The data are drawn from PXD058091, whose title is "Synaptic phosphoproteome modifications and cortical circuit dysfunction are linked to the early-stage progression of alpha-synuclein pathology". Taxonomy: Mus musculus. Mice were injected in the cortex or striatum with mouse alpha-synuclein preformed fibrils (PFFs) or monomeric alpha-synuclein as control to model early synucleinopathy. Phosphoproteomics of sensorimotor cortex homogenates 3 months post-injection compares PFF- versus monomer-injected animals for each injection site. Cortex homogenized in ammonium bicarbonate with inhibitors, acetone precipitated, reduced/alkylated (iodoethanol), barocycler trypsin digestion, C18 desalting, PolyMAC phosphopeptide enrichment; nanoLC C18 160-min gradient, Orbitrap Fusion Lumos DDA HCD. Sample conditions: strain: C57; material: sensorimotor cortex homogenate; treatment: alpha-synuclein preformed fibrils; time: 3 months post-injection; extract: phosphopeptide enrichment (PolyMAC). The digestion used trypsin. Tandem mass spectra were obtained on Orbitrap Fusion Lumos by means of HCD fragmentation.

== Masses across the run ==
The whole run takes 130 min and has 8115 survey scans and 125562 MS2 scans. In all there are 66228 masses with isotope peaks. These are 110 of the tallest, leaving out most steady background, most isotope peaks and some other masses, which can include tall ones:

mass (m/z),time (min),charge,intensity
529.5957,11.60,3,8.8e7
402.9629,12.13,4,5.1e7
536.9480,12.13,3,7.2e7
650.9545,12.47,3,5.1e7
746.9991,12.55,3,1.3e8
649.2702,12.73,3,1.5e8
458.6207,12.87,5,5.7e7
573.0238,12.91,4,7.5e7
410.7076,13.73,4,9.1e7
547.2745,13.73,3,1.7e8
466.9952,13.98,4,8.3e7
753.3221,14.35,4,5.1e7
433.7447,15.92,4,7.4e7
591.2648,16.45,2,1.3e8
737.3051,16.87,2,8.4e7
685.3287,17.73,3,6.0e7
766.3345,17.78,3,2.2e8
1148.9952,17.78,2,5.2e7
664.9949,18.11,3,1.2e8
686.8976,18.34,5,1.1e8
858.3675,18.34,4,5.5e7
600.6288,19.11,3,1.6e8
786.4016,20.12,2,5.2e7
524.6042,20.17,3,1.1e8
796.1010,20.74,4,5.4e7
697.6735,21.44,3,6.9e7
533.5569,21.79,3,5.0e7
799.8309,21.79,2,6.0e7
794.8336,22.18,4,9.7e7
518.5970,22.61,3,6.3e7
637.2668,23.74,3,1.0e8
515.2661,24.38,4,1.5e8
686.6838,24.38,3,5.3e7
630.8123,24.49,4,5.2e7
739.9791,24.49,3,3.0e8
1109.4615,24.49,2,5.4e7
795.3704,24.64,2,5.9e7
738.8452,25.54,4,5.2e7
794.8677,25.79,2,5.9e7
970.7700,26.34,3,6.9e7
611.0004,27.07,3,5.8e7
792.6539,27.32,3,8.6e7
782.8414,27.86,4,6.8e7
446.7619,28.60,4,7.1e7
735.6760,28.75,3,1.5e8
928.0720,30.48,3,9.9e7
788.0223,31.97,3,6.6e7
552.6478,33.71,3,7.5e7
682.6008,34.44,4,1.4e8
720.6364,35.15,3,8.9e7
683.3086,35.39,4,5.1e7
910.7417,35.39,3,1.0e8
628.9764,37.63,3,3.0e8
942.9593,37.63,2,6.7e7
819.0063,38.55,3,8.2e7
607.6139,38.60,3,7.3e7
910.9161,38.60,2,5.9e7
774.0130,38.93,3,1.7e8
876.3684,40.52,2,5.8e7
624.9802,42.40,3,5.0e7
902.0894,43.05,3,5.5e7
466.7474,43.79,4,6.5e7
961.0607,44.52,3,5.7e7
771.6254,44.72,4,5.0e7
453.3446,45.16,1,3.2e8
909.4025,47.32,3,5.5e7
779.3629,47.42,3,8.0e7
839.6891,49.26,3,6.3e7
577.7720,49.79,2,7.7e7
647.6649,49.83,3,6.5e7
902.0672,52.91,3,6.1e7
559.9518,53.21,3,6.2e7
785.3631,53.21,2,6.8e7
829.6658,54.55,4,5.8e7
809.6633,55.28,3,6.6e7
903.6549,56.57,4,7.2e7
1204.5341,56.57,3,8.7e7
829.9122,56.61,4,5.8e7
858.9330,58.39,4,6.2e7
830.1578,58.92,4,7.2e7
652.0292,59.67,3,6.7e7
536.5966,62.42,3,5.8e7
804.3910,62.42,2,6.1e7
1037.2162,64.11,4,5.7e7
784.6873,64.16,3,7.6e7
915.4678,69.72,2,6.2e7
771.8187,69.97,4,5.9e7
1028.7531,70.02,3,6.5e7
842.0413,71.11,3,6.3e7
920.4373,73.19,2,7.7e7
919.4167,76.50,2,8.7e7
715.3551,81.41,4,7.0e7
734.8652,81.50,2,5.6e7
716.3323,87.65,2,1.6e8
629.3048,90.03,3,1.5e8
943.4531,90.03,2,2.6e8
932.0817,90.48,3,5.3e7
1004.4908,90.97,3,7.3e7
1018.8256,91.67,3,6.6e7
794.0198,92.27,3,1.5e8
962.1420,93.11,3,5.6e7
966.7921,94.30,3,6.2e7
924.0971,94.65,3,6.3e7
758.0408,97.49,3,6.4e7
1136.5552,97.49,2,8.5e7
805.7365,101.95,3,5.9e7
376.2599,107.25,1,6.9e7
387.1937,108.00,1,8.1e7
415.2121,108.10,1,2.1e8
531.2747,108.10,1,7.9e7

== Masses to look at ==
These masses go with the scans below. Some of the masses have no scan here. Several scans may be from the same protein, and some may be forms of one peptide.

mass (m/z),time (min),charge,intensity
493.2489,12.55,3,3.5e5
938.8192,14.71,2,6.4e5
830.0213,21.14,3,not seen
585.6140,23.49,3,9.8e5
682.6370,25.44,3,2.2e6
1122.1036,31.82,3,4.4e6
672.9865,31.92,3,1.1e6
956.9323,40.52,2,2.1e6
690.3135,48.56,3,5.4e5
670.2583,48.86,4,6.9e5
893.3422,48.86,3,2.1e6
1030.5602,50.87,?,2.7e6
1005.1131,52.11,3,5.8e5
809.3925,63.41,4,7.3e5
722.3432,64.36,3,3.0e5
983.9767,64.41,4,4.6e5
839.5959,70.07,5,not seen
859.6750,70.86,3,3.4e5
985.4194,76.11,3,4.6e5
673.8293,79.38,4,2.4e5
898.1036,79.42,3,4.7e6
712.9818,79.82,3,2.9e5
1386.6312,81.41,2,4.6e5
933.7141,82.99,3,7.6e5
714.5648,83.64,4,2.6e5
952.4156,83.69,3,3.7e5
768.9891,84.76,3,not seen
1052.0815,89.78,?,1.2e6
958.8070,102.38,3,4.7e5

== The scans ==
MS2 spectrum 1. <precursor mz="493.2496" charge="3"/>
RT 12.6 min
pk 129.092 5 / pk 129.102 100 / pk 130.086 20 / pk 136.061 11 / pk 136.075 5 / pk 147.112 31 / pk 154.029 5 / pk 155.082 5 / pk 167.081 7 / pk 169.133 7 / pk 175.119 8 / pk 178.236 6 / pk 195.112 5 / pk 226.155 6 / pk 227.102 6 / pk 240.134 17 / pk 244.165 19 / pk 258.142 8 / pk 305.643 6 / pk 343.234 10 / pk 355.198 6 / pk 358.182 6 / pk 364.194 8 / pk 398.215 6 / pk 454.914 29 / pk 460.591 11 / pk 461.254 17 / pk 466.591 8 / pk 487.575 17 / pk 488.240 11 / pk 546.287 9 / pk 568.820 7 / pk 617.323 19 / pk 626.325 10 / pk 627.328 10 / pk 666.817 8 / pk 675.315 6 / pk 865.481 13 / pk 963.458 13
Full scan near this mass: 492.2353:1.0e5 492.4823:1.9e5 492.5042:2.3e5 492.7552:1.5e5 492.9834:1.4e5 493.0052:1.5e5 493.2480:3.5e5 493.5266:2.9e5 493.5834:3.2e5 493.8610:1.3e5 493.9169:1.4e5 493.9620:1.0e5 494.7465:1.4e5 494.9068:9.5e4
Possible identities:
1) KEEKPEVQS[Phospho]PVK [very strong, 98%]
Ions assigned: y1 147.112, y3 343.234, y8 963.458, y9(2+) 546.287, y11(2+) 675.315, b2 258.142, y1-18 129.102, y1-17 130.086, y8-98 865.481, y11-98(2+) 626.325, y11-17(2+) 666.817, b2-18 240.134, b11-98(2+) 617.323, prec-98(3+) 460.591, prec-17(3+) 487.575, internal-EKP 355.198

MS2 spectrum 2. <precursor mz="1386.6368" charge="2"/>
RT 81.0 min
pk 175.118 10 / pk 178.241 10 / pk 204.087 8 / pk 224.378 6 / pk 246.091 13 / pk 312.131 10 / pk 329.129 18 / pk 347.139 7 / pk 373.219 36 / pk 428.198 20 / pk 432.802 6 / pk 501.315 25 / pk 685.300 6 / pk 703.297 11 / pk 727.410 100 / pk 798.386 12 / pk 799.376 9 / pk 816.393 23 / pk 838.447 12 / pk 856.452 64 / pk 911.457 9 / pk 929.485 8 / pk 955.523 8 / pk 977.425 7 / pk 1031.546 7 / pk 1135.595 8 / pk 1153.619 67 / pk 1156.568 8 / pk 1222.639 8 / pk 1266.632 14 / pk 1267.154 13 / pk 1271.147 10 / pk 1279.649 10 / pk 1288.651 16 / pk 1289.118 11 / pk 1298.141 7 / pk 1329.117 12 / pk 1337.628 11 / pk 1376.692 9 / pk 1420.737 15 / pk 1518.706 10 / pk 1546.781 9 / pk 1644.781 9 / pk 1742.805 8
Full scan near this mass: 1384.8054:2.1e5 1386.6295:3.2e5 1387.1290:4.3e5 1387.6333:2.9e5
Possible identities:
1) NMTVEQLLTGS[Phospho]PTS[Phospho]PTVEPEKPTR [strong, 90%]
Ions assigned: y1 175.118, y3 373.219, y4 501.315, y6 727.410, y7 856.452, y8 955.523, y10 1153.619, y13 1518.706, b2 246.091, b3 347.139, b7 816.393, b8 929.485, y7-18 838.447, y11-98 1222.639, y13-98 1420.737, y15-98 1644.781, b3-18 329.129, b4-18 428.198, b6-18 685.300, b7-18 798.386, b7-17 799.376, b8-18 911.457, b11-98 1156.568, prec-98(2+) 1337.628

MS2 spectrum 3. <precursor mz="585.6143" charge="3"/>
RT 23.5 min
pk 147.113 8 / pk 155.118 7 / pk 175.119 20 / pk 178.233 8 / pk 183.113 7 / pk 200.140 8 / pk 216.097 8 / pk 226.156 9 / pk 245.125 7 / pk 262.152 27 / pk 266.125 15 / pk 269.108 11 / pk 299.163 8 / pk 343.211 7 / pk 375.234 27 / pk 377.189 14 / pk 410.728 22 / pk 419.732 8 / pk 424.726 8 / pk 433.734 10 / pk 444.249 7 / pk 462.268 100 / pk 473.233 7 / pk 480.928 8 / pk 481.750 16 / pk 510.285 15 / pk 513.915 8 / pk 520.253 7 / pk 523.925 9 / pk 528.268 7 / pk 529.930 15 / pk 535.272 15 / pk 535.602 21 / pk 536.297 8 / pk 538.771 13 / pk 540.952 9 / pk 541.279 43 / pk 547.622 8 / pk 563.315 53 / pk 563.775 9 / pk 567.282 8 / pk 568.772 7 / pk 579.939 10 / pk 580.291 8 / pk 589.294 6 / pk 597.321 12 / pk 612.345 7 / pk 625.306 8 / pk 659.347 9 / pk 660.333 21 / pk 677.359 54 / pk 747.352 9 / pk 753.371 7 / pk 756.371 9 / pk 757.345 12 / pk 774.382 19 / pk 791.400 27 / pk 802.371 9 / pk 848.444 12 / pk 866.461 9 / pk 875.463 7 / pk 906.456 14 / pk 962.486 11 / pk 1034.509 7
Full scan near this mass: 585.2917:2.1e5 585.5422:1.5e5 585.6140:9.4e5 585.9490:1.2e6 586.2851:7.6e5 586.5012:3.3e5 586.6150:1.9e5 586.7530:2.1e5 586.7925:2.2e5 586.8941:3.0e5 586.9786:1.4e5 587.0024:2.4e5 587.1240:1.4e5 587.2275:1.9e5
Possible identities:
1) KLMHSS[Phospho]SLNNTSISR [moderate, 65%]
2) KLMHSSS[Phospho]LNNTSISR [very weak, 35%]
Too few site-determining ions to place the modification firmly.
Ions assigned, assuming the first: y1 175.119, y2 262.152, y3 375.234, y4 462.268, y5 563.315, y6 677.359, y7 791.400, b4 510.285, b5 597.321, b5(2+) 299.163, b13(2+) 747.352, y2-17 245.125, y6-18 659.347, y6-17 660.333, y7-17 774.382, b5-17 580.291, b7-98 753.371, b7-98(2+) 377.189, b8-98 866.461, b8-98(2+) 433.734, prec-17(3+) 579.939, internal-NT 216.097, internal-MH 269.108

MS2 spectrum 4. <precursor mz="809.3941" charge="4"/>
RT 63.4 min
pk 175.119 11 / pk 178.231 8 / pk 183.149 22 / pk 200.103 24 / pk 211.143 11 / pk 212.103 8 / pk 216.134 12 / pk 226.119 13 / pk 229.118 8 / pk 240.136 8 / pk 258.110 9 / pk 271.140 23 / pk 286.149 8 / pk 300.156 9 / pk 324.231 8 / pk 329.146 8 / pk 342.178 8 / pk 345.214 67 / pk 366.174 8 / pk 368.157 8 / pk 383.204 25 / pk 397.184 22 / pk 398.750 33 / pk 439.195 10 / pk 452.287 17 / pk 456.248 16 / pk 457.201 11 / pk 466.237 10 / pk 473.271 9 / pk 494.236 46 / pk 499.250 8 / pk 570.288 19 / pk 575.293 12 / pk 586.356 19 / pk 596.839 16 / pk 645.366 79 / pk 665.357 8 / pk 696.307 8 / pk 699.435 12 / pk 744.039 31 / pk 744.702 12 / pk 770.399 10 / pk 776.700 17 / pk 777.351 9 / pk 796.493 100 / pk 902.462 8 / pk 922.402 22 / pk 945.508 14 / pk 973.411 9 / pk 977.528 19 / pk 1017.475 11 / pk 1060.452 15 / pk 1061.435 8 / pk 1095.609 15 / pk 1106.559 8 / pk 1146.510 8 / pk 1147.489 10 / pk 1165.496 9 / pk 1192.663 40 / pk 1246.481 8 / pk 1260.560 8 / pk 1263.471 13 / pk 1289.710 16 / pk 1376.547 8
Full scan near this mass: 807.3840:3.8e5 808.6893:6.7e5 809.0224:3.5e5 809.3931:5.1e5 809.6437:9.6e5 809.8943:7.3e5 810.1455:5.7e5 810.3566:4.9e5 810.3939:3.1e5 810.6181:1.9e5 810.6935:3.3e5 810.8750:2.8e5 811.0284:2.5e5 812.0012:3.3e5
Possible identities:
1) GAAAADLLSSS[Phospho]PESQHGGTQPPGGGQPLLQPTK [weak, 55%]
2) GAAAADLLSSSPES[Phospho]QHGGTQPPGGGQPLLQPTK [very weak, 10%]
3) GAAAADLLSS[Phospho]SPESQHGGTQPPGGGQPLLQPTK [very weak, 10%]
4) something else [very weak, 25%]
Too few site-determining ions to place the modification firmly.
Ions assigned, assuming the first: y3 345.214, y4 473.271, y5 586.356, y6 699.435, y7 796.493, y7(2+) 398.750, y11 1095.609, y12 1192.663, y12(2+) 596.839, y13 1289.710, y13(2+) 645.366, b3 200.103, b4 271.140, b5 342.178, b6 457.201, b7 570.288, b9 770.399, b20(2+) 973.411, y4-17 456.248, b6-18 439.195, b8-18 665.357, b25-17(2+) 1147.489, internal-PL-28 183.149, internal-PL 211.143, internal-PGG 212.103, internal-QP 226.119, internal-DL 229.118, internal-AAD 258.110, internal-ADL 300.156, internal-AAAD 329.146, internal-PPGGG 366.174, internal-PGGGQ 397.184, internal-QPLL 452.287, internal-PPGGGQ 494.236

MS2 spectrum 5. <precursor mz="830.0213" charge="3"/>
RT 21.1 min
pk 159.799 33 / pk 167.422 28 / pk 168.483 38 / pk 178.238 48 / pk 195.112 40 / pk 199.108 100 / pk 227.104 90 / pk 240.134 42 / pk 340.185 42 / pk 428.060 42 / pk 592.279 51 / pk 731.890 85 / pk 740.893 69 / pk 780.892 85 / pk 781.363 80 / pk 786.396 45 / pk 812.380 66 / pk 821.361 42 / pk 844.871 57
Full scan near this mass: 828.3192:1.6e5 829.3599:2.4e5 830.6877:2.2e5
Possible identities: no reliable match

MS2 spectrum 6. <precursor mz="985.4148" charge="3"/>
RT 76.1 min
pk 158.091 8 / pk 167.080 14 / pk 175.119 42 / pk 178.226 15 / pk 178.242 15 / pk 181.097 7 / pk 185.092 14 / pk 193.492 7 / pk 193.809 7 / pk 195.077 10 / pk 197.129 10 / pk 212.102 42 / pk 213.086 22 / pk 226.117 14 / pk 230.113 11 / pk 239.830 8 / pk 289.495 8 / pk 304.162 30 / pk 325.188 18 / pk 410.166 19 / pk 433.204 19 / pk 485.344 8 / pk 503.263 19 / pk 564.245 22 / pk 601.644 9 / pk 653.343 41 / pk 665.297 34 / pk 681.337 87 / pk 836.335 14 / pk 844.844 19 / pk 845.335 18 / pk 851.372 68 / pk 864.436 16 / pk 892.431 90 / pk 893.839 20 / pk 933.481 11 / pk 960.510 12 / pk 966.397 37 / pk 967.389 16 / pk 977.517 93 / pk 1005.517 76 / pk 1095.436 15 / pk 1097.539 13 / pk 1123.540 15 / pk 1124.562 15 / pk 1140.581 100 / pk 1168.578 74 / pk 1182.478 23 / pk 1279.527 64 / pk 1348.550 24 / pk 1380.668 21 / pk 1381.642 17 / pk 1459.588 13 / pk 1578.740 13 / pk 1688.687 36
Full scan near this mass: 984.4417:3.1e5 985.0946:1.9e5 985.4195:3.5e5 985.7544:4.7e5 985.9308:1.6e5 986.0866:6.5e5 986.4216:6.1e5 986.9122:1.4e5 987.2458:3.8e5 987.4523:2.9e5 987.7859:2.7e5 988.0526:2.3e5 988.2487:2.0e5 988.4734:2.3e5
Possible identities:
1) RYTPYPNLYPDQS[Phospho]PSEDWTMEER [very strong, 99%]
Ions assigned: y1 175.119, y2 304.162, y3 433.204, y4 564.245, y5 665.297, y6 851.372, y7 966.397, y8 1095.436, y9 1182.478, y10 1279.527, y14(2+) 893.839, b5 681.337, b7 892.431, b8 1005.517, b8(2+) 503.263, b9 1168.578, b11 1380.668, y1-17 158.091, y11-98 1348.550, y14-98 1688.687, y14-98(2+) 844.844, a5 653.343, a7 864.436, a8 977.517, a9 1140.581, internal-PS-18 167.080, internal-PS 185.092, internal-PN 212.102, internal-PD 213.086, internal-PNL 325.188

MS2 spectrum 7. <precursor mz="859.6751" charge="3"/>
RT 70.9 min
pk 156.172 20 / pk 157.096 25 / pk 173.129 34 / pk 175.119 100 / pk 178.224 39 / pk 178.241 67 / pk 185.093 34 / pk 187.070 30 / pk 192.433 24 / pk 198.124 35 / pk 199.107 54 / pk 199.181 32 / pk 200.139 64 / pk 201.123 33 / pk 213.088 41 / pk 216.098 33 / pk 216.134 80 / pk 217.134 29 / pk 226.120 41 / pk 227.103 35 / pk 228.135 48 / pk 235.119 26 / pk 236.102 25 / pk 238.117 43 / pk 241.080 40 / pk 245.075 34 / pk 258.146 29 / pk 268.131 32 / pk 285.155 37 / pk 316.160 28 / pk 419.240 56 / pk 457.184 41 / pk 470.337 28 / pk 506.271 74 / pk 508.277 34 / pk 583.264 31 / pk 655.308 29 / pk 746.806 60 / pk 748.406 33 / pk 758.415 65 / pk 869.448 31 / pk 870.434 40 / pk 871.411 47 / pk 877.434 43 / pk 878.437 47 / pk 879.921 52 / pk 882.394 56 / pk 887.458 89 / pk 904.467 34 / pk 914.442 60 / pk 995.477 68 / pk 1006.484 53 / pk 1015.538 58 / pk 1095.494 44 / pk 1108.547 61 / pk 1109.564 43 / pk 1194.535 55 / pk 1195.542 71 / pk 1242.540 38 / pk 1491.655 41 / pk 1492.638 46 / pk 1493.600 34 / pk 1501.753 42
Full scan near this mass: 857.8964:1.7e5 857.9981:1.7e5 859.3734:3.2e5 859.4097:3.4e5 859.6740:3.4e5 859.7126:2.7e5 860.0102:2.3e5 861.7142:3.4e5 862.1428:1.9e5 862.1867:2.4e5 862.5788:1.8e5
Possible identities:
1) HS[Phospho]SYPAGTEEDEGMEEELSPFR [weak, 45%]
2) HSS[Phospho]YPAGTEEDEGMEEELSPFR [weak, 40%]
3) something else [very weak, 15%]
Too few site-determining ions to place the modification firmly.
Ions assigned, assuming the first: y1 175.119, y3 419.240, y4 506.271, y6 748.406, y7 877.434, y8 1006.484, y10 1194.535, b4-98 457.184, y7+i 878.437, y10+i 1195.542

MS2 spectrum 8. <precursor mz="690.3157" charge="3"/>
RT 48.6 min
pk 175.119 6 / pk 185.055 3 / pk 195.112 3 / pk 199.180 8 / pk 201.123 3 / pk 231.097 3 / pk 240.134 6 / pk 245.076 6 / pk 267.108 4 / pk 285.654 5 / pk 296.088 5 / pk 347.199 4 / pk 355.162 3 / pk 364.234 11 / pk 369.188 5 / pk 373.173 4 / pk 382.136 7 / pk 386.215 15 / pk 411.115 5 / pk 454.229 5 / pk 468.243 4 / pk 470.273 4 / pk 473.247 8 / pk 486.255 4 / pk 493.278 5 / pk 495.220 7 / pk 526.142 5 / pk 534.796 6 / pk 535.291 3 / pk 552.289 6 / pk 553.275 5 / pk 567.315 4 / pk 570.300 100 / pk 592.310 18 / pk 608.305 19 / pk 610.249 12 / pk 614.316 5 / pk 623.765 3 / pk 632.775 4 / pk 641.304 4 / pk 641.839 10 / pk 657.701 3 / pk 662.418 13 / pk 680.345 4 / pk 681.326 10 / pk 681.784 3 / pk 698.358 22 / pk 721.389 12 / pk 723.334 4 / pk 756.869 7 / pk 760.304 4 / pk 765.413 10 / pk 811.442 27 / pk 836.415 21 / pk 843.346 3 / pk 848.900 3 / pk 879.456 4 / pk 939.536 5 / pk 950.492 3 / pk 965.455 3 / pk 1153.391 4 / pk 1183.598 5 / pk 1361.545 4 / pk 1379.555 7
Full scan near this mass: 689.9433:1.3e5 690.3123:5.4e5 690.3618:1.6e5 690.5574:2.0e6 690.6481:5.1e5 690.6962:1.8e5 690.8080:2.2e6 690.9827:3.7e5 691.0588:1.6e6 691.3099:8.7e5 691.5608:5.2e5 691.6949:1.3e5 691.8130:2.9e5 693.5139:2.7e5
Possible identities:
1) AHS[Phospho]VN[Deamidated]GITEEANPTIYSGK [weak, 60%]
2) something else [weak, 40%]
Ions assigned: y4 454.229, y5 567.315, y7 765.413, y8 879.456, y9 950.492, b7 760.304, b8-18 843.346

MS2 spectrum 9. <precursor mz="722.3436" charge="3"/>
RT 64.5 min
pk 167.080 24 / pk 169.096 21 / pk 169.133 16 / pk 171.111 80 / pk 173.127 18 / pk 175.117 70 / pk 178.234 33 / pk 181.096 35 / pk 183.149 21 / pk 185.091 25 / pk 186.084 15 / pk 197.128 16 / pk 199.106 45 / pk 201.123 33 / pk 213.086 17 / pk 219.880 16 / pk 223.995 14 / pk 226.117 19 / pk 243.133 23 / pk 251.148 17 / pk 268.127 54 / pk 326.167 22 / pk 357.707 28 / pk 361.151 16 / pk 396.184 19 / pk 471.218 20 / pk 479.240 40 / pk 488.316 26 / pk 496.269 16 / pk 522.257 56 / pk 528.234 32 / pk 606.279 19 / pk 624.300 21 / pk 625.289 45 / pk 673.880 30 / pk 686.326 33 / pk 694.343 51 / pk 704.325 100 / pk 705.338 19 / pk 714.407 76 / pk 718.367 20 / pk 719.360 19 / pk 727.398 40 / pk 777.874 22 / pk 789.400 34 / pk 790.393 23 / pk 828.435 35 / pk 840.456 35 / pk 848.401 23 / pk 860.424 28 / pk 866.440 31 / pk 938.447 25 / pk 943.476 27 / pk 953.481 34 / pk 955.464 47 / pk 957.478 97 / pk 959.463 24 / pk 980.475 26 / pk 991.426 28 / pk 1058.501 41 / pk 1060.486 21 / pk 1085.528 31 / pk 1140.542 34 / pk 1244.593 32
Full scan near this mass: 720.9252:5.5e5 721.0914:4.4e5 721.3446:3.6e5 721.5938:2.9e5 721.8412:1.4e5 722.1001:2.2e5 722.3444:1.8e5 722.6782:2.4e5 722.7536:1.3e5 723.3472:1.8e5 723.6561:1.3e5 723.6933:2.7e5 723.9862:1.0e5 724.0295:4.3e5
Possible identities:
1) AVLETPSTQGQDGS[Phospho]PESLIR [strong, 90%]
Ions assigned: y1 175.117, y4 488.316, y6 714.407, y6(2+) 357.707, b2 171.111, y8-98 840.456, b5-18 496.269

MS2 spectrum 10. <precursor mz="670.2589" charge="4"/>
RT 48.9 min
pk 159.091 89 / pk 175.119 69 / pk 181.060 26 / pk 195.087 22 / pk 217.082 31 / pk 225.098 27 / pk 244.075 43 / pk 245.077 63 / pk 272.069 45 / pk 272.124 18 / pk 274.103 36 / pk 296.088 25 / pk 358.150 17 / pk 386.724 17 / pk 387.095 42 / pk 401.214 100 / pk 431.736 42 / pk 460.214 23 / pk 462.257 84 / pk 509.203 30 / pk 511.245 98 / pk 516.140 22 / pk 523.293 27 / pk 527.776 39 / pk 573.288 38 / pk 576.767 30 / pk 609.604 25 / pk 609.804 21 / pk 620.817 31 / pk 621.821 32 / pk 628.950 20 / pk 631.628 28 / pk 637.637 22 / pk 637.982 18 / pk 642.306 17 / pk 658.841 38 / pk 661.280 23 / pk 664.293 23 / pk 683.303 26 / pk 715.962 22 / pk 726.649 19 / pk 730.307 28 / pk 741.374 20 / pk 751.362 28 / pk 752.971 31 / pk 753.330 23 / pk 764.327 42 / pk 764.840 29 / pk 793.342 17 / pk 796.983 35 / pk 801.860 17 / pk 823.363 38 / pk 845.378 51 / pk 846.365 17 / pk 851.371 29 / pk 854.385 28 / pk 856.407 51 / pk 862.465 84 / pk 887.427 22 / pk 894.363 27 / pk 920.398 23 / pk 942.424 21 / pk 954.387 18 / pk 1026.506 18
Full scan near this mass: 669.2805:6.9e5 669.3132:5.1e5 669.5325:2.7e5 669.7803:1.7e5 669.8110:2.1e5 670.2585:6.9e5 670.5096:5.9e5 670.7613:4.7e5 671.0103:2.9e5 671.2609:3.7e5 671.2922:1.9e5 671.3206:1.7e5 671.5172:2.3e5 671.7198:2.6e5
Possible identities:
1) EC[Carbamidomethyl]DEYGHSDSC[Carbamidomethyl]WMPVRTS[Phospho]PER [strong, 85%]
2) EC[Carbamidomethyl]DEYGHSDSC[Carbamidomethyl]WMPVRT[Phospho]SPER [very weak, 10%]
Too few site-determining ions to place the modification firmly.
Ions assigned, assuming the first: y1 175.119, y3 401.214, y8(2+) 511.245, y9(2+) 576.767, y12(2+) 793.342, y14(2+) 894.363, y16(3+) 661.280, y19(3+) 796.983, y8-98(2+) 462.257, y9-98(2+) 527.776, y10-98(2+) 620.817, y13-98(2+) 801.860, y14-98(2+) 845.378, y15-17(2+) 954.387, y16-98(2+) 942.424, b2-18 272.069, b3-18 387.095, b4-18 516.140, internal-YGH 358.150, immonium W 159.091

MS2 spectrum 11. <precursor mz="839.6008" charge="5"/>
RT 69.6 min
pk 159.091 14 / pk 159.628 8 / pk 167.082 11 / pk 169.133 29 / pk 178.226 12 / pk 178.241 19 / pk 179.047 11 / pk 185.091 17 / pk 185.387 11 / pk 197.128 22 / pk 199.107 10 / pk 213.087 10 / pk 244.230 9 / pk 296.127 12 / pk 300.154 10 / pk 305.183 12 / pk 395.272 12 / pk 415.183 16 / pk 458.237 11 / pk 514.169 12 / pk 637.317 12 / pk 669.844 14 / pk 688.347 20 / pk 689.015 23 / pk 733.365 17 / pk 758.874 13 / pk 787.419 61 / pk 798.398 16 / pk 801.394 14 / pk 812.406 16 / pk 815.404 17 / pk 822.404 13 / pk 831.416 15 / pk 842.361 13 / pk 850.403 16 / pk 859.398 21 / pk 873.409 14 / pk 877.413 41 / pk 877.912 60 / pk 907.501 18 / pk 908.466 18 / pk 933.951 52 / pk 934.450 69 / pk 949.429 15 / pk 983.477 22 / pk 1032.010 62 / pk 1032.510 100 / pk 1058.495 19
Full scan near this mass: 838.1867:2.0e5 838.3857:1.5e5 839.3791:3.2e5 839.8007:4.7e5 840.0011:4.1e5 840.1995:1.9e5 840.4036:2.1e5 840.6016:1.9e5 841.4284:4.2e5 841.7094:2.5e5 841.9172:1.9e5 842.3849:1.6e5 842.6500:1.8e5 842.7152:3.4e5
Possible identities:
1) EEKPEVQS[Phospho]PVKAEWPSETPVLC[Carbamidomethyl]QQC[Carbamidomethyl]GGRPGVTFTSAK [weak, 60%]
2) something else [weak, 40%]
Ions assigned: y3 305.183, y9 907.501, y14(2+) 733.365, y16(2+) 877.413, y17(2+) 933.951, y18(2+) 983.477, y19(2+) 1032.010, y19(3+) 688.347, b14(2+) 859.398, y6-17 637.317, b3-18(2+) 185.091, b7-18 822.404, b14-18(2+) 850.403, internal-PSET 415.183, immonium W 159.091, y16(2+)+i 877.912, y17(2+)+i 934.450, y19(2+)+i 1032.510

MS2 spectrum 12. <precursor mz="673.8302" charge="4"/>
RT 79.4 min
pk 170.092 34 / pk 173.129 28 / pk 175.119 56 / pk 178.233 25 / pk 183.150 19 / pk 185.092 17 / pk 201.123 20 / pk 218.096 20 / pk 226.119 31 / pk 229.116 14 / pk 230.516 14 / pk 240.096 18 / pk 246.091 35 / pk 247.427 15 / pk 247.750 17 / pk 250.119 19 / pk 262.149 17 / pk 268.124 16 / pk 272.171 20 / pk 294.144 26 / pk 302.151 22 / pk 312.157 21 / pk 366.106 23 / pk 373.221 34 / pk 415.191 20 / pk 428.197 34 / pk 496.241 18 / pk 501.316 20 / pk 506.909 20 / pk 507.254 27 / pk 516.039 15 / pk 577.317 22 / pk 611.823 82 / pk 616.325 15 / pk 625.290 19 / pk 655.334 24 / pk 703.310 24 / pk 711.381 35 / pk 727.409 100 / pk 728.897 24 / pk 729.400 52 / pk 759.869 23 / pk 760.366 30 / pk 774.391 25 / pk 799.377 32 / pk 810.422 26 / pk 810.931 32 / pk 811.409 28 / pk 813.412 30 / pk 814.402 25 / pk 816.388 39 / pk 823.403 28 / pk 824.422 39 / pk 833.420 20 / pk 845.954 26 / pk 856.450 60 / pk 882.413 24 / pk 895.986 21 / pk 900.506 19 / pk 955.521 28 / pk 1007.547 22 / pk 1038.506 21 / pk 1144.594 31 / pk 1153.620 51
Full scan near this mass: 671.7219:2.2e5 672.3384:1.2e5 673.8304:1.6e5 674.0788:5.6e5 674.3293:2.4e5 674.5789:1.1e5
Relative to scan 2, this peptide measures about 79.97 Da lighter. Shared peaks include that scan's b7, y1, y3, y4, y6, y7, y8 and y10.
Possible identities:
1) NMTVEQLLTGSPTS[Phospho]PTVEPEKPTR [strong, 95%]
Ions assigned: y1 175.119, y3 373.221, y4 501.316, y6 727.409, y7 856.450, y8 955.521, y10 1153.620, y10(2+) 577.317, y13(2+) 759.869, y13(3+) 506.909, y16(2+) 882.413, b2 246.091, b6 703.310, b7 816.388, y11-98(2+) 611.823, y16-98(2+) 833.420, b4-18 428.197, b7-17 799.377, a2 218.096, internal-TV-28 173.129, internal-SP 185.092, internal-TV 201.123, internal-VE 229.116, internal-PTS[Phospho] 366.106, y13(2+)+i 760.366

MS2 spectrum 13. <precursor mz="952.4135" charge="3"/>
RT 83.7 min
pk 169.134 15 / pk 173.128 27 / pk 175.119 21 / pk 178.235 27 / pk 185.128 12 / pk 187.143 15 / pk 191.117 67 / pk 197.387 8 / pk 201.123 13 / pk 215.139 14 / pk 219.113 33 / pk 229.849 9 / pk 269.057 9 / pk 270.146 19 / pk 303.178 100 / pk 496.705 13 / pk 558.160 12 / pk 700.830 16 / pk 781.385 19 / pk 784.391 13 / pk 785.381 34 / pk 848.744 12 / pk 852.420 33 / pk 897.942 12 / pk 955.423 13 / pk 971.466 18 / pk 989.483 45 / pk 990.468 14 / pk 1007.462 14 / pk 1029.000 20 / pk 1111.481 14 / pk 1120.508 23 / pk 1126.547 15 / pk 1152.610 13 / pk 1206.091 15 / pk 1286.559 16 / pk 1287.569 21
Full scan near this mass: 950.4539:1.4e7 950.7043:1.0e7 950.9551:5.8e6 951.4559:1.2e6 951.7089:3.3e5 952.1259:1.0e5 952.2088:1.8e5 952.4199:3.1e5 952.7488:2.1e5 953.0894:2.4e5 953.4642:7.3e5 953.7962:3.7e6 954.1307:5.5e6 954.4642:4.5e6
Possible identities:
1) AFEGLDS[Phospho]DEELGLLC[Carbamidomethyl]HHASYLDQR [strong, 90%]
Ions assigned: y1 175.119, y2 303.178, y6 781.385, y7 852.420, y8 989.483, y9 1126.547, y10 1286.559, y13(2+) 785.381, b2 219.113, y8-18 971.466, y15-17(2+) 897.942, y19-98(2+) 1120.508, a2 191.117, y10+i 1287.569

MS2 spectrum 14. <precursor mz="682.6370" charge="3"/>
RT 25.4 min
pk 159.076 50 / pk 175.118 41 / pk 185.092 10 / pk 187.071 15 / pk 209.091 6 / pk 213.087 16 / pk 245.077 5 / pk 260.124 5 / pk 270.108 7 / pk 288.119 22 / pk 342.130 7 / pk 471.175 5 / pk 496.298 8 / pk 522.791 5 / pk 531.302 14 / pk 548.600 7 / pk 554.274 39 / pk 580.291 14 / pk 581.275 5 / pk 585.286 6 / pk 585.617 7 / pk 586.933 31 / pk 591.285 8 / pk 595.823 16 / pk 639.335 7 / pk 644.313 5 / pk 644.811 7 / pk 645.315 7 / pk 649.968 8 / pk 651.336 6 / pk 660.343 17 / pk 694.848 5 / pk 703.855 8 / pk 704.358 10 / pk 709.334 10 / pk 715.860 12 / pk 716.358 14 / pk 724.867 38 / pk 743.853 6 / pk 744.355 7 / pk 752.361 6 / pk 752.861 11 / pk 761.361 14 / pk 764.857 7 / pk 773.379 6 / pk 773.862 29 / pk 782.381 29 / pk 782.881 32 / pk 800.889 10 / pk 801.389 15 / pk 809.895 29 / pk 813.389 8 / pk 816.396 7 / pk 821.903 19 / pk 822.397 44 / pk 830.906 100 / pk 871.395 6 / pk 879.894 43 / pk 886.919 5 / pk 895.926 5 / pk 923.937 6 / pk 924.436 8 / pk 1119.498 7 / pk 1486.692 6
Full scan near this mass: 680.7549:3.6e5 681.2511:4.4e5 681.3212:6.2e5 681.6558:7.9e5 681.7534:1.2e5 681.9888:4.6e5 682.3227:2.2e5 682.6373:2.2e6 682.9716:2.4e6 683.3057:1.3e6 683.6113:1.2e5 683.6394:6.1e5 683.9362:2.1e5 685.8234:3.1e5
Possible identities:
1) TGEPDEEEGTFRSS[Phospho]IRR [weak, 45%]
2) TGEPDEEEGTFRS[Phospho]SIRR [weak, 40%]
3) TGEPDEEEGT[Phospho]FRSSIRR [very weak, 15%]
Too few site-determining ions to place the modification firmly.
Ions assigned, assuming the first: y1 175.118, y9(2+) 580.291, y10(2+) 644.811, y11(2+) 709.334, y12(2+) 773.862, y14(2+) 879.894, y14(3+) 586.933, b2 159.076, b3 288.119, y9-98(2+) 531.302, y10-98(2+) 595.823, y11-98(2+) 660.343, y12-98(2+) 724.867, y12-18(2+) 764.857, y13-98(2+) 782.381, y14-98(2+) 830.906, y16-98(2+) 923.937, b3-18 270.108, a3 260.124, prec-98(3+) 649.968, internal-PD-28 185.092, internal-GE 187.071, internal-PD 213.087, internal-DE 245.077, internal-EPD 342.130, internal-EPDE 471.175, y10(2+)+i 645.315, y13-98(2+)+i 782.881, y16-98(2+)+i 924.436

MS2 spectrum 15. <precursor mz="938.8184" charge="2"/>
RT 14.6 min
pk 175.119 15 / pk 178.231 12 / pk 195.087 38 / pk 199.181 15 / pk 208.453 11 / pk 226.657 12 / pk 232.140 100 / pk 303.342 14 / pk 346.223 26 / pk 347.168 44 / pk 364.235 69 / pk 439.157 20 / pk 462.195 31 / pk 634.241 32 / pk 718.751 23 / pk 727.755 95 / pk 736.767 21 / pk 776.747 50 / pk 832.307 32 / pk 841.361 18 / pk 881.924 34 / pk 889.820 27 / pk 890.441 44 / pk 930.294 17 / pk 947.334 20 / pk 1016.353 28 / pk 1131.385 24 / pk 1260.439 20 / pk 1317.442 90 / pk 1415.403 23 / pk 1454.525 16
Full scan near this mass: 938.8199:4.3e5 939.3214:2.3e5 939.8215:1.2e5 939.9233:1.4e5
Possible identities:
1) LIHGEDS[Phospho]DS[Phospho]EGDDDGR [very strong, 99%]
Ions assigned: y1 175.119, y2 232.140, y3 347.168, y4 462.195, y6 634.241, y8 930.294, b3 364.235, y8-98 832.307, y14-98(2+) 776.747, b3-18 346.223, a2 199.181, prec-98(2+) 889.820, internal-HG 195.087, internal-HGED 439.157

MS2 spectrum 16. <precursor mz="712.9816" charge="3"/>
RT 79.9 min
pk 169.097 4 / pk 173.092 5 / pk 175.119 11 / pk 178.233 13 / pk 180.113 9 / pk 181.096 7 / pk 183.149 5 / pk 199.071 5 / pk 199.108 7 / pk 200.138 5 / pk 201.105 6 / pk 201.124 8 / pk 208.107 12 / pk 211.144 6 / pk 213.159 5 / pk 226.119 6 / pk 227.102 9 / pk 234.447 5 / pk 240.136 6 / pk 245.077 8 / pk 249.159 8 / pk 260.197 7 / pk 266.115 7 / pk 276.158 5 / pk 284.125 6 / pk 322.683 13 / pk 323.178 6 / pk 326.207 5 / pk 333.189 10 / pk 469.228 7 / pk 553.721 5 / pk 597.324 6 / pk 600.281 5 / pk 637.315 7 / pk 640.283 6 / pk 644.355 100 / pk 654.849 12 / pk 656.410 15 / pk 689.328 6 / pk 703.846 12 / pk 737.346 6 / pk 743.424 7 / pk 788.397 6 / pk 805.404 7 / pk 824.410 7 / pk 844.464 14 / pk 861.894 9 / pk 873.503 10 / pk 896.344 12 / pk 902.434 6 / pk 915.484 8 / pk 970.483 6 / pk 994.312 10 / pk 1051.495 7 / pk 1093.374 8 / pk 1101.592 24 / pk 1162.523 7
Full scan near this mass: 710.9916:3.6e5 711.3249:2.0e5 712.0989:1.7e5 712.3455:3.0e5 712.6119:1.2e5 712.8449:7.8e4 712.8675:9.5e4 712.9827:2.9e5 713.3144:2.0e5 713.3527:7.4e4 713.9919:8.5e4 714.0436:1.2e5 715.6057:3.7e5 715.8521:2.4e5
Possible identities:
1) KSS[Phospho]TVS[Phospho]EDVEATVPMLQR [very weak, 20%]
2) KS[Phospho]STVS[Phospho]EDVEATVPMLQR [very weak, 15%]
3) KSST[Phospho]VS[Phospho]EDVEATVPMLQR [very weak, 15%]
4) KSS[Phospho]T[Phospho]VSEDVEATVPMLQR [very weak, 10%]
5) something else [weak, 40%]
Too few site-determining ions to place the modification firmly.
Ions assigned, assuming the first: y1 175.119, y5 644.355, y5(2+) 322.683, y6 743.424, y7 844.464, b8 994.312, b9 1093.374, b2-17 199.108, b8-98 896.344

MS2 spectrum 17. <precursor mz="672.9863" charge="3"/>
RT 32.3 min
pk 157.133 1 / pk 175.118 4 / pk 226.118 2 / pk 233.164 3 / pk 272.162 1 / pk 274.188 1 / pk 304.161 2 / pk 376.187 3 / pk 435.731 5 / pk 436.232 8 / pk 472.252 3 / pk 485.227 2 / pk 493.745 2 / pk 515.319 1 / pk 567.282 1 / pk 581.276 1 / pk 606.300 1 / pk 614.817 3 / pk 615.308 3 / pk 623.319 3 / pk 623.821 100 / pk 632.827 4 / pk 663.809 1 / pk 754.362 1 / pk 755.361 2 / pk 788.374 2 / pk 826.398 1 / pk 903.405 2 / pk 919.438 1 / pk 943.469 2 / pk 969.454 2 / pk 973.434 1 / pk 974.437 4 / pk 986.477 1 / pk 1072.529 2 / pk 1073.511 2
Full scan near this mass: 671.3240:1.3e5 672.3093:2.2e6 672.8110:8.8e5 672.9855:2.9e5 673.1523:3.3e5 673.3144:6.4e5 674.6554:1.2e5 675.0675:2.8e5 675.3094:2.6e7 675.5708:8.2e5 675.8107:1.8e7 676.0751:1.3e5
Possible identities:
1) LGATVADS[Phospho]GVGRTEEYRR [very weak, 20%]
2) LGAT[Phospho]VADSGVGRTEEYRR [very weak, 20%]
3) LGATVADSGVGRT[Phospho]EEYRR [very weak, 10%]
4) something else [weak, 50%]
Too few site-determining ions to place the modification firmly.
Ions assigned, assuming the first: y1 175.118, y4 623.319, y4-17 606.300, b9-98 754.362

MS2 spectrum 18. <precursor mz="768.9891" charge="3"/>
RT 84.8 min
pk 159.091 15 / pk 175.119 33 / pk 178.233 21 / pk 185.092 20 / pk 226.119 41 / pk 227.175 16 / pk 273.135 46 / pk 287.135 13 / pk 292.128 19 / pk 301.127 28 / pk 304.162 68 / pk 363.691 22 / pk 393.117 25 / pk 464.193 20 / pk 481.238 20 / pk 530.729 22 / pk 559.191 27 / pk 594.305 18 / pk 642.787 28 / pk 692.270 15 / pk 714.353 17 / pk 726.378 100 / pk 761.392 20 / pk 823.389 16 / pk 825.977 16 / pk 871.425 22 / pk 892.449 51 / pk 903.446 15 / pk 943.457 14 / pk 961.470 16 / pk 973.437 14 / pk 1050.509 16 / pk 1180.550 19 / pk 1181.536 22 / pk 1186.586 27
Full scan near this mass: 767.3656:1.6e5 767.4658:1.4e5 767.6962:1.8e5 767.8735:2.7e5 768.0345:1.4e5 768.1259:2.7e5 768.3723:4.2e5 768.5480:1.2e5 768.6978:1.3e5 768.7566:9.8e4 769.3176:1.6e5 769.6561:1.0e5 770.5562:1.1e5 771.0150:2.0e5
Possible identities:
1) NWYQSMIPQS[Phospho]PS[Phospho]PPLDER [strong, 90%]
Ions assigned: y1 175.119, y2 304.162, y6 726.378, y6(2+) 363.691, b2 301.127, b3 464.193, y2-17 287.135, y8-98 892.449, y11-98(2+) 642.787, a2 273.135, internal-PQ 226.119, internal-YQ 292.128, internal-PQS[Phospho] 393.117, immonium W 159.091

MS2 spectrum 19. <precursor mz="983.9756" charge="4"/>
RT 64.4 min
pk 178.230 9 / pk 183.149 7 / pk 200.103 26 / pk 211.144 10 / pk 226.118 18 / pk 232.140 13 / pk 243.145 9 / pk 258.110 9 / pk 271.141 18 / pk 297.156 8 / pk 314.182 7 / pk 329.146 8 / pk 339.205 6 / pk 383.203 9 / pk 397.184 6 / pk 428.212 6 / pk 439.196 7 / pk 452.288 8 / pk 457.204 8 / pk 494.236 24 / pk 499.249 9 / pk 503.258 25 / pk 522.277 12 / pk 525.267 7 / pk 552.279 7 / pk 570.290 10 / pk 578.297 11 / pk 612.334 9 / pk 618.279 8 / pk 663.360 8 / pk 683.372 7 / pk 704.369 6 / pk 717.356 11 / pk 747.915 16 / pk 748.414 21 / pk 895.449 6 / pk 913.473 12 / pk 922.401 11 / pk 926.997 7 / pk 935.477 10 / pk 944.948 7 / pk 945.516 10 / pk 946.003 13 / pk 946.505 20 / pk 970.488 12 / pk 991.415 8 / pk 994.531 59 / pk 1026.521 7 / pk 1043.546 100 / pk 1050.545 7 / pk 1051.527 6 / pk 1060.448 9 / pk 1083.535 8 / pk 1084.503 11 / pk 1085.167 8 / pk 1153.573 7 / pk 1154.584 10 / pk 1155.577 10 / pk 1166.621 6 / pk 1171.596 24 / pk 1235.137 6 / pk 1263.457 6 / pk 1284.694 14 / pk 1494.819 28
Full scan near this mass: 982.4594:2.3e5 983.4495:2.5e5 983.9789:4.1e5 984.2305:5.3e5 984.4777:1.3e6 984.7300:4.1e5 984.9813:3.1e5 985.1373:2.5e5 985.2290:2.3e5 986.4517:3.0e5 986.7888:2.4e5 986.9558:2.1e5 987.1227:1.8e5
Possible identities:
1) GAAAADLLSSS[Phospho]PESQHGGTQPPGGGQPLLQPTKVDAAEGR [weak, 55%]
2) GAAAADLLSS[Phospho]SPESQHGGTQPPGGGQPLLQPTKVDAAEGR [very weak, 10%]
3) GAAAADLLSSSPES[Phospho]QHGGTQPPGGGQPLLQPTKVDAAEGR [very weak, 10%]
4) GAAAADLLS[Phospho]SSPESQHGGTQPPGGGQPLLQPTKVDAAEGR [very weak, 10%]
5) something else [very weak, 15%]
Too few site-determining ions to place the modification firmly.
Ions assigned, assuming the first: y2 232.140, y5 503.258, y6 618.279, y7 717.356, y9 946.505, y10 1043.546, y10(2+) 522.277, y11 1171.596, y12 1284.694, y14 1494.819, y14(2+) 747.915, y19(2+) 946.003, y20(2+) 994.531, y20(3+) 663.360, y29(3+) 970.488, b3 200.103, b4 271.141, b6 457.204, b7 570.290, b8 683.372, y10-17 1026.521, y11-17 1154.584, b6-18 439.196, b7-18 552.279, a4 243.145, internal-PL-28 183.149, internal-PL 211.144, internal-QP 226.118, internal-AAD 258.110, internal-AAAD 329.146, internal-QPL 339.205, internal-PGGGQ 397.184, internal-QPLL 452.288, internal-PPGGGQ 494.236, internal-PTKVDA 612.334, y14(2+)+i 748.414, y11-17+i 1155.577

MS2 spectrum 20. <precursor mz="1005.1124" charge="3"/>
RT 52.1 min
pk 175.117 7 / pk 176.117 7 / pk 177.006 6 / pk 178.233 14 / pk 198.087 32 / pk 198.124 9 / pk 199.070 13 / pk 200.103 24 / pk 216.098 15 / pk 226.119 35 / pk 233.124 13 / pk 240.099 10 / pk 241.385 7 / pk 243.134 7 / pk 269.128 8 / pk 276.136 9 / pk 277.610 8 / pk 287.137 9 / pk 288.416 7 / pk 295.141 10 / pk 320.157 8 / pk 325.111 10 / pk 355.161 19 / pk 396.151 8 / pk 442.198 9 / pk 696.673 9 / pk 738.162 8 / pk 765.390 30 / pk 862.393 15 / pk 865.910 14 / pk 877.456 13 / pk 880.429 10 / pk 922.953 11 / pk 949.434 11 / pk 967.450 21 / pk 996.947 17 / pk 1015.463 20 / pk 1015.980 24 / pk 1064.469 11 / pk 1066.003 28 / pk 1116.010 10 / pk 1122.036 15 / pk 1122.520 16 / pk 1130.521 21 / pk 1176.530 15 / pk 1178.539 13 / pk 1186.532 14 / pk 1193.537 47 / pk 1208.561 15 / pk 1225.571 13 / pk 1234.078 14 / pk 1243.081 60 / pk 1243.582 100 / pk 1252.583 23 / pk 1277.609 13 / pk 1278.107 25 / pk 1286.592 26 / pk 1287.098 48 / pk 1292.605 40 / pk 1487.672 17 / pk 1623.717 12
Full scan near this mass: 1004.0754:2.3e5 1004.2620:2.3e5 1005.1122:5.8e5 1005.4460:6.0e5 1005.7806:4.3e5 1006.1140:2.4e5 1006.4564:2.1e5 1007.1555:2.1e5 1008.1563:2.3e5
Possible identities:
1) GSAQSPQETGEISRPQS[Phospho]PESDRDIFGAS [moderate, 80%]
2) GSAQSPQETGEIS[Phospho]RPQSPESDRDIFGAS [very weak, 5%]
Too few site-determining ions to place the modification firmly.
Ions assigned, assuming the first: y7 765.390, y9 967.450, y11 1193.537, y19(2+) 1064.469, b3 216.098, y9-18 949.434, y11-17 1176.530, y14-98 1487.672, y16-98(2+) 865.910, y20-98(2+) 1066.003, y21-98(2+) 1130.521, y23-98(2+) 1243.081, y24-98(2+) 1286.592, b3-18 198.087, internal-FGA 276.136, internal-SAQ 287.137, internal-PQE 355.161, y23-98(2+)+i 1243.582, y24-98(2+)+i 1287.098

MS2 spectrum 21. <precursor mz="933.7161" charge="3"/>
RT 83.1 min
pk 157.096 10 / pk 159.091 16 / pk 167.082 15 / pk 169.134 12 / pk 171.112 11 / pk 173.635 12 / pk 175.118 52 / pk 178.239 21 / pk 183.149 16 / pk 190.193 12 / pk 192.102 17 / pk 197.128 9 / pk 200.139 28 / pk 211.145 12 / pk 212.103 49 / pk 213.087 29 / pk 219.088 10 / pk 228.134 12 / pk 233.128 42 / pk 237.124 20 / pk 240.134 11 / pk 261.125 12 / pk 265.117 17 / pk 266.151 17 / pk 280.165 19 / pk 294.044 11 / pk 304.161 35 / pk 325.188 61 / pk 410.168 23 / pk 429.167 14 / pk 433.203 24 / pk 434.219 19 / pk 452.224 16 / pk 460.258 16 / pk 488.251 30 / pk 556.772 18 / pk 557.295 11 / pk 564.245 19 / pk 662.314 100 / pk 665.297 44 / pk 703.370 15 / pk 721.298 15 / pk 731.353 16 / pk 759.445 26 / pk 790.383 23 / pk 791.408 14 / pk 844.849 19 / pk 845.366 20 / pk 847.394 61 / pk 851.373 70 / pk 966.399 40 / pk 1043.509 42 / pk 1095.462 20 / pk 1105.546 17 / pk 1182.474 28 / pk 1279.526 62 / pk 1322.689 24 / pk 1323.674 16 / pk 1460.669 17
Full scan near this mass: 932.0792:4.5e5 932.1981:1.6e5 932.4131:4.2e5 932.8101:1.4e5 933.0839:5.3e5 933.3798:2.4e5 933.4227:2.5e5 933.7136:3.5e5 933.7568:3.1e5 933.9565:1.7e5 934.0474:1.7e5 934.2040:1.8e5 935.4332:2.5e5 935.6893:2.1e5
Possible identities:
1) YTPYPNLYPDQS[Phospho]PSEDWTMEER selected as M+1 [very strong, 98%]
Ions assigned: y1 175.118, y2 304.161, y3 433.203, y4 564.245, y5 665.297, y6 851.373, y7 966.399, y9 1182.474, y10 1279.526, b2 265.117, y14-98(2+) 844.849, a2 237.124, internal-PNL 325.188, internal-YPNL 488.251, immonium W 159.091

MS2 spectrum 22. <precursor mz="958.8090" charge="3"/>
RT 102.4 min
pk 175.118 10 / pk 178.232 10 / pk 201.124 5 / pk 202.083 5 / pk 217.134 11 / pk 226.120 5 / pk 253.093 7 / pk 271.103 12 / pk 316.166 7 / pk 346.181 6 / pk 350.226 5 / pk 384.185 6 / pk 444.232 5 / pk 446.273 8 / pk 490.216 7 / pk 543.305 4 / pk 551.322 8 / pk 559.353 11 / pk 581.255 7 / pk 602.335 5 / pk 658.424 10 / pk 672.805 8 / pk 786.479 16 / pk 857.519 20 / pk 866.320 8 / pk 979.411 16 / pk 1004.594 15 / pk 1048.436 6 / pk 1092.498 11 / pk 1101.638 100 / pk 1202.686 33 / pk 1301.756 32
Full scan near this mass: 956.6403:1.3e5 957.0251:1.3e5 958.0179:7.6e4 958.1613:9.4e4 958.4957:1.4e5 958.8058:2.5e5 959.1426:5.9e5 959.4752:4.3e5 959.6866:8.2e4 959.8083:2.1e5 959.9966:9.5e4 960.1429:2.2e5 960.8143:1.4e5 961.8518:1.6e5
Possible identities:
1) NSS[Phospho]LPSEQHGDDLIVTPFAQVLASLR [moderate, 65%]
2) NSSLPS[Phospho]EQHGDDLIVTPFAQVLASLR [very weak, 25%]
3) NS[Phospho]SLPSEQHGDDLIVTPFAQVLASLR [very weak, 5%]
Too few site-determining ions to place the modification firmly.
Ions assigned, assuming the first: y1 175.118, y4 446.273, y5 559.353, y6 658.424, y7 786.479, y8 857.519, y9 1004.594, y10 1101.638, y10(2+) 551.322, y11 1202.686, y12 1301.756, b2 202.083, b3-98 271.103, b4-98 384.185, internal-VT 201.124, internal-PFA 316.166

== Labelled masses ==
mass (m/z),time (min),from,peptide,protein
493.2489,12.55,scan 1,KEEKPEVQS[Phospho]PVK,Ube2o
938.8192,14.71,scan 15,LIHGEDS[Phospho]DS[Phospho]EGDDDGR,Ube2o
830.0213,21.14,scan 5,unknown,-
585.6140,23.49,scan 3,KLMHSS[Phospho]SLNNTSISR (site uncertain),Pde4b
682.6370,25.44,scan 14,TGEPDEEEGTFRSS[Phospho]IRR (site uncertain),Fxyd1
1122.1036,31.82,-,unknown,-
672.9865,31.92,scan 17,LGATVADS[Phospho]GVGRTEEYRR (only a guess),"Wnk1, if the peptide is right"
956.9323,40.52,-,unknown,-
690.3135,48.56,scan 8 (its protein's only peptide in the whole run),AHS[Phospho]VN[Deamidated]GITEEANPTIYSGK (uncertain),"Csde1, if the peptide is right (rests on one peptide)"
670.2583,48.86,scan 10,EC[Carbamidomethyl]DEYGHSDSC[Carbamidomethyl]WMPVRTS[Phospho]PER (site uncertain),Pcdh7
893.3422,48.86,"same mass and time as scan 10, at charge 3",EC[Carbamidomethyl]DEYGHSDSC[Carbamidomethyl]WMPVRTS[Phospho]PER (site uncertain),Pcdh7
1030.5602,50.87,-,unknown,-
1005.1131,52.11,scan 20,GSAQSPQETGEISRPQS[Phospho]PESDRDIFGAS (site uncertain),Kcnh1
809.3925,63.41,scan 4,GAAAADLLSSS[Phospho]PESQHGGTQPPGGGQPLLQPTK (uncertain),"Ptpn23, if the peptide is right"
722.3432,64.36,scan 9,AVLETPSTQGQDGS[Phospho]PESLIR,Cul9
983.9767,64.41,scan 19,GAAAADLLSSS[Phospho]PESQHGGTQPPGGGQPLLQPTKVDAAEGR (site uncertain),Ptpn23
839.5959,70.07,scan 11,EEKPEVQS[Phospho]PVKAEWPSETPVLC[Carbamidomethyl]QQC[Carbamidomethyl]GGRPGVTFTSAK (uncertain),"Ube2o, if the peptide is right"
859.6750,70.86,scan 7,HS[Phospho]SYPAGTEEDEGMEEELSPFR (site uncertain),Bad
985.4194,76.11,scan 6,RYTPYPNLYPDQS[Phospho]PSEDWTMEER,Clcn6
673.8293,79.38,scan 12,NMTVEQLLTGSPTS[Phospho]PTVEPEKPTR,Ube2o
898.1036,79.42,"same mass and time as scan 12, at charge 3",NMTVEQLLTGSPTS[Phospho]PTVEPEKPTR,Ube2o
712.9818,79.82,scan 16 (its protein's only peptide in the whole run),KSS[Phospho]TVS[Phospho]EDVEATVPMLQR (only a guess),"Lrrc8a, if the peptide is right (rests on one peptide)"
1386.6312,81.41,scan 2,NMTVEQLLTGS[Phospho]PTS[Phospho]PTVEPEKPTR,Ube2o
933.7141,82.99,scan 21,YTPYPNLYPDQS[Phospho]PSEDWTMEER selected as M+1,Clcn6
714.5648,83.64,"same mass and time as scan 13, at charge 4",AFEGLDS[Phospho]DEELGLLC[Carbamidomethyl]HHASYLDQR,Sipa1l2
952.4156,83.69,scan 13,AFEGLDS[Phospho]DEELGLLC[Carbamidomethyl]HHASYLDQR,Sipa1l2
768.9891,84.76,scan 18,NWYQSMIPQS[Phospho]PS[Phospho]PPLDER,Pde4b
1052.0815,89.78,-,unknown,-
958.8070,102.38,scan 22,NSS[Phospho]LPSEQHGDDLIVTPFAQVLASLR (site uncertain),Pde4b

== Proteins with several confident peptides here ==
- Scans 1, 2, 12 and 15: 3 peptides of (E3-independent) E2 ubiquitin-conjugating enzyme UBE2O (Ube2o, Q6ZPJ3). These scans cover residues 76-91, 823-846 and 885-896 of its 1288 residues. Scan 11 may belong here too.
- Scans 3, 18 and 22: 3 peptides of Phosphodiesterase (Pde4b, B1AWC9). These scans cover residues 152-177, 313-327 and 650-667 of its 736 residues.
- Scans 6 and 21: 2 peptides of H(+)/Cl(-) exchange transporter 6 (Clcn6, O35454). These scans cover residues 714-736 of its 870 residues.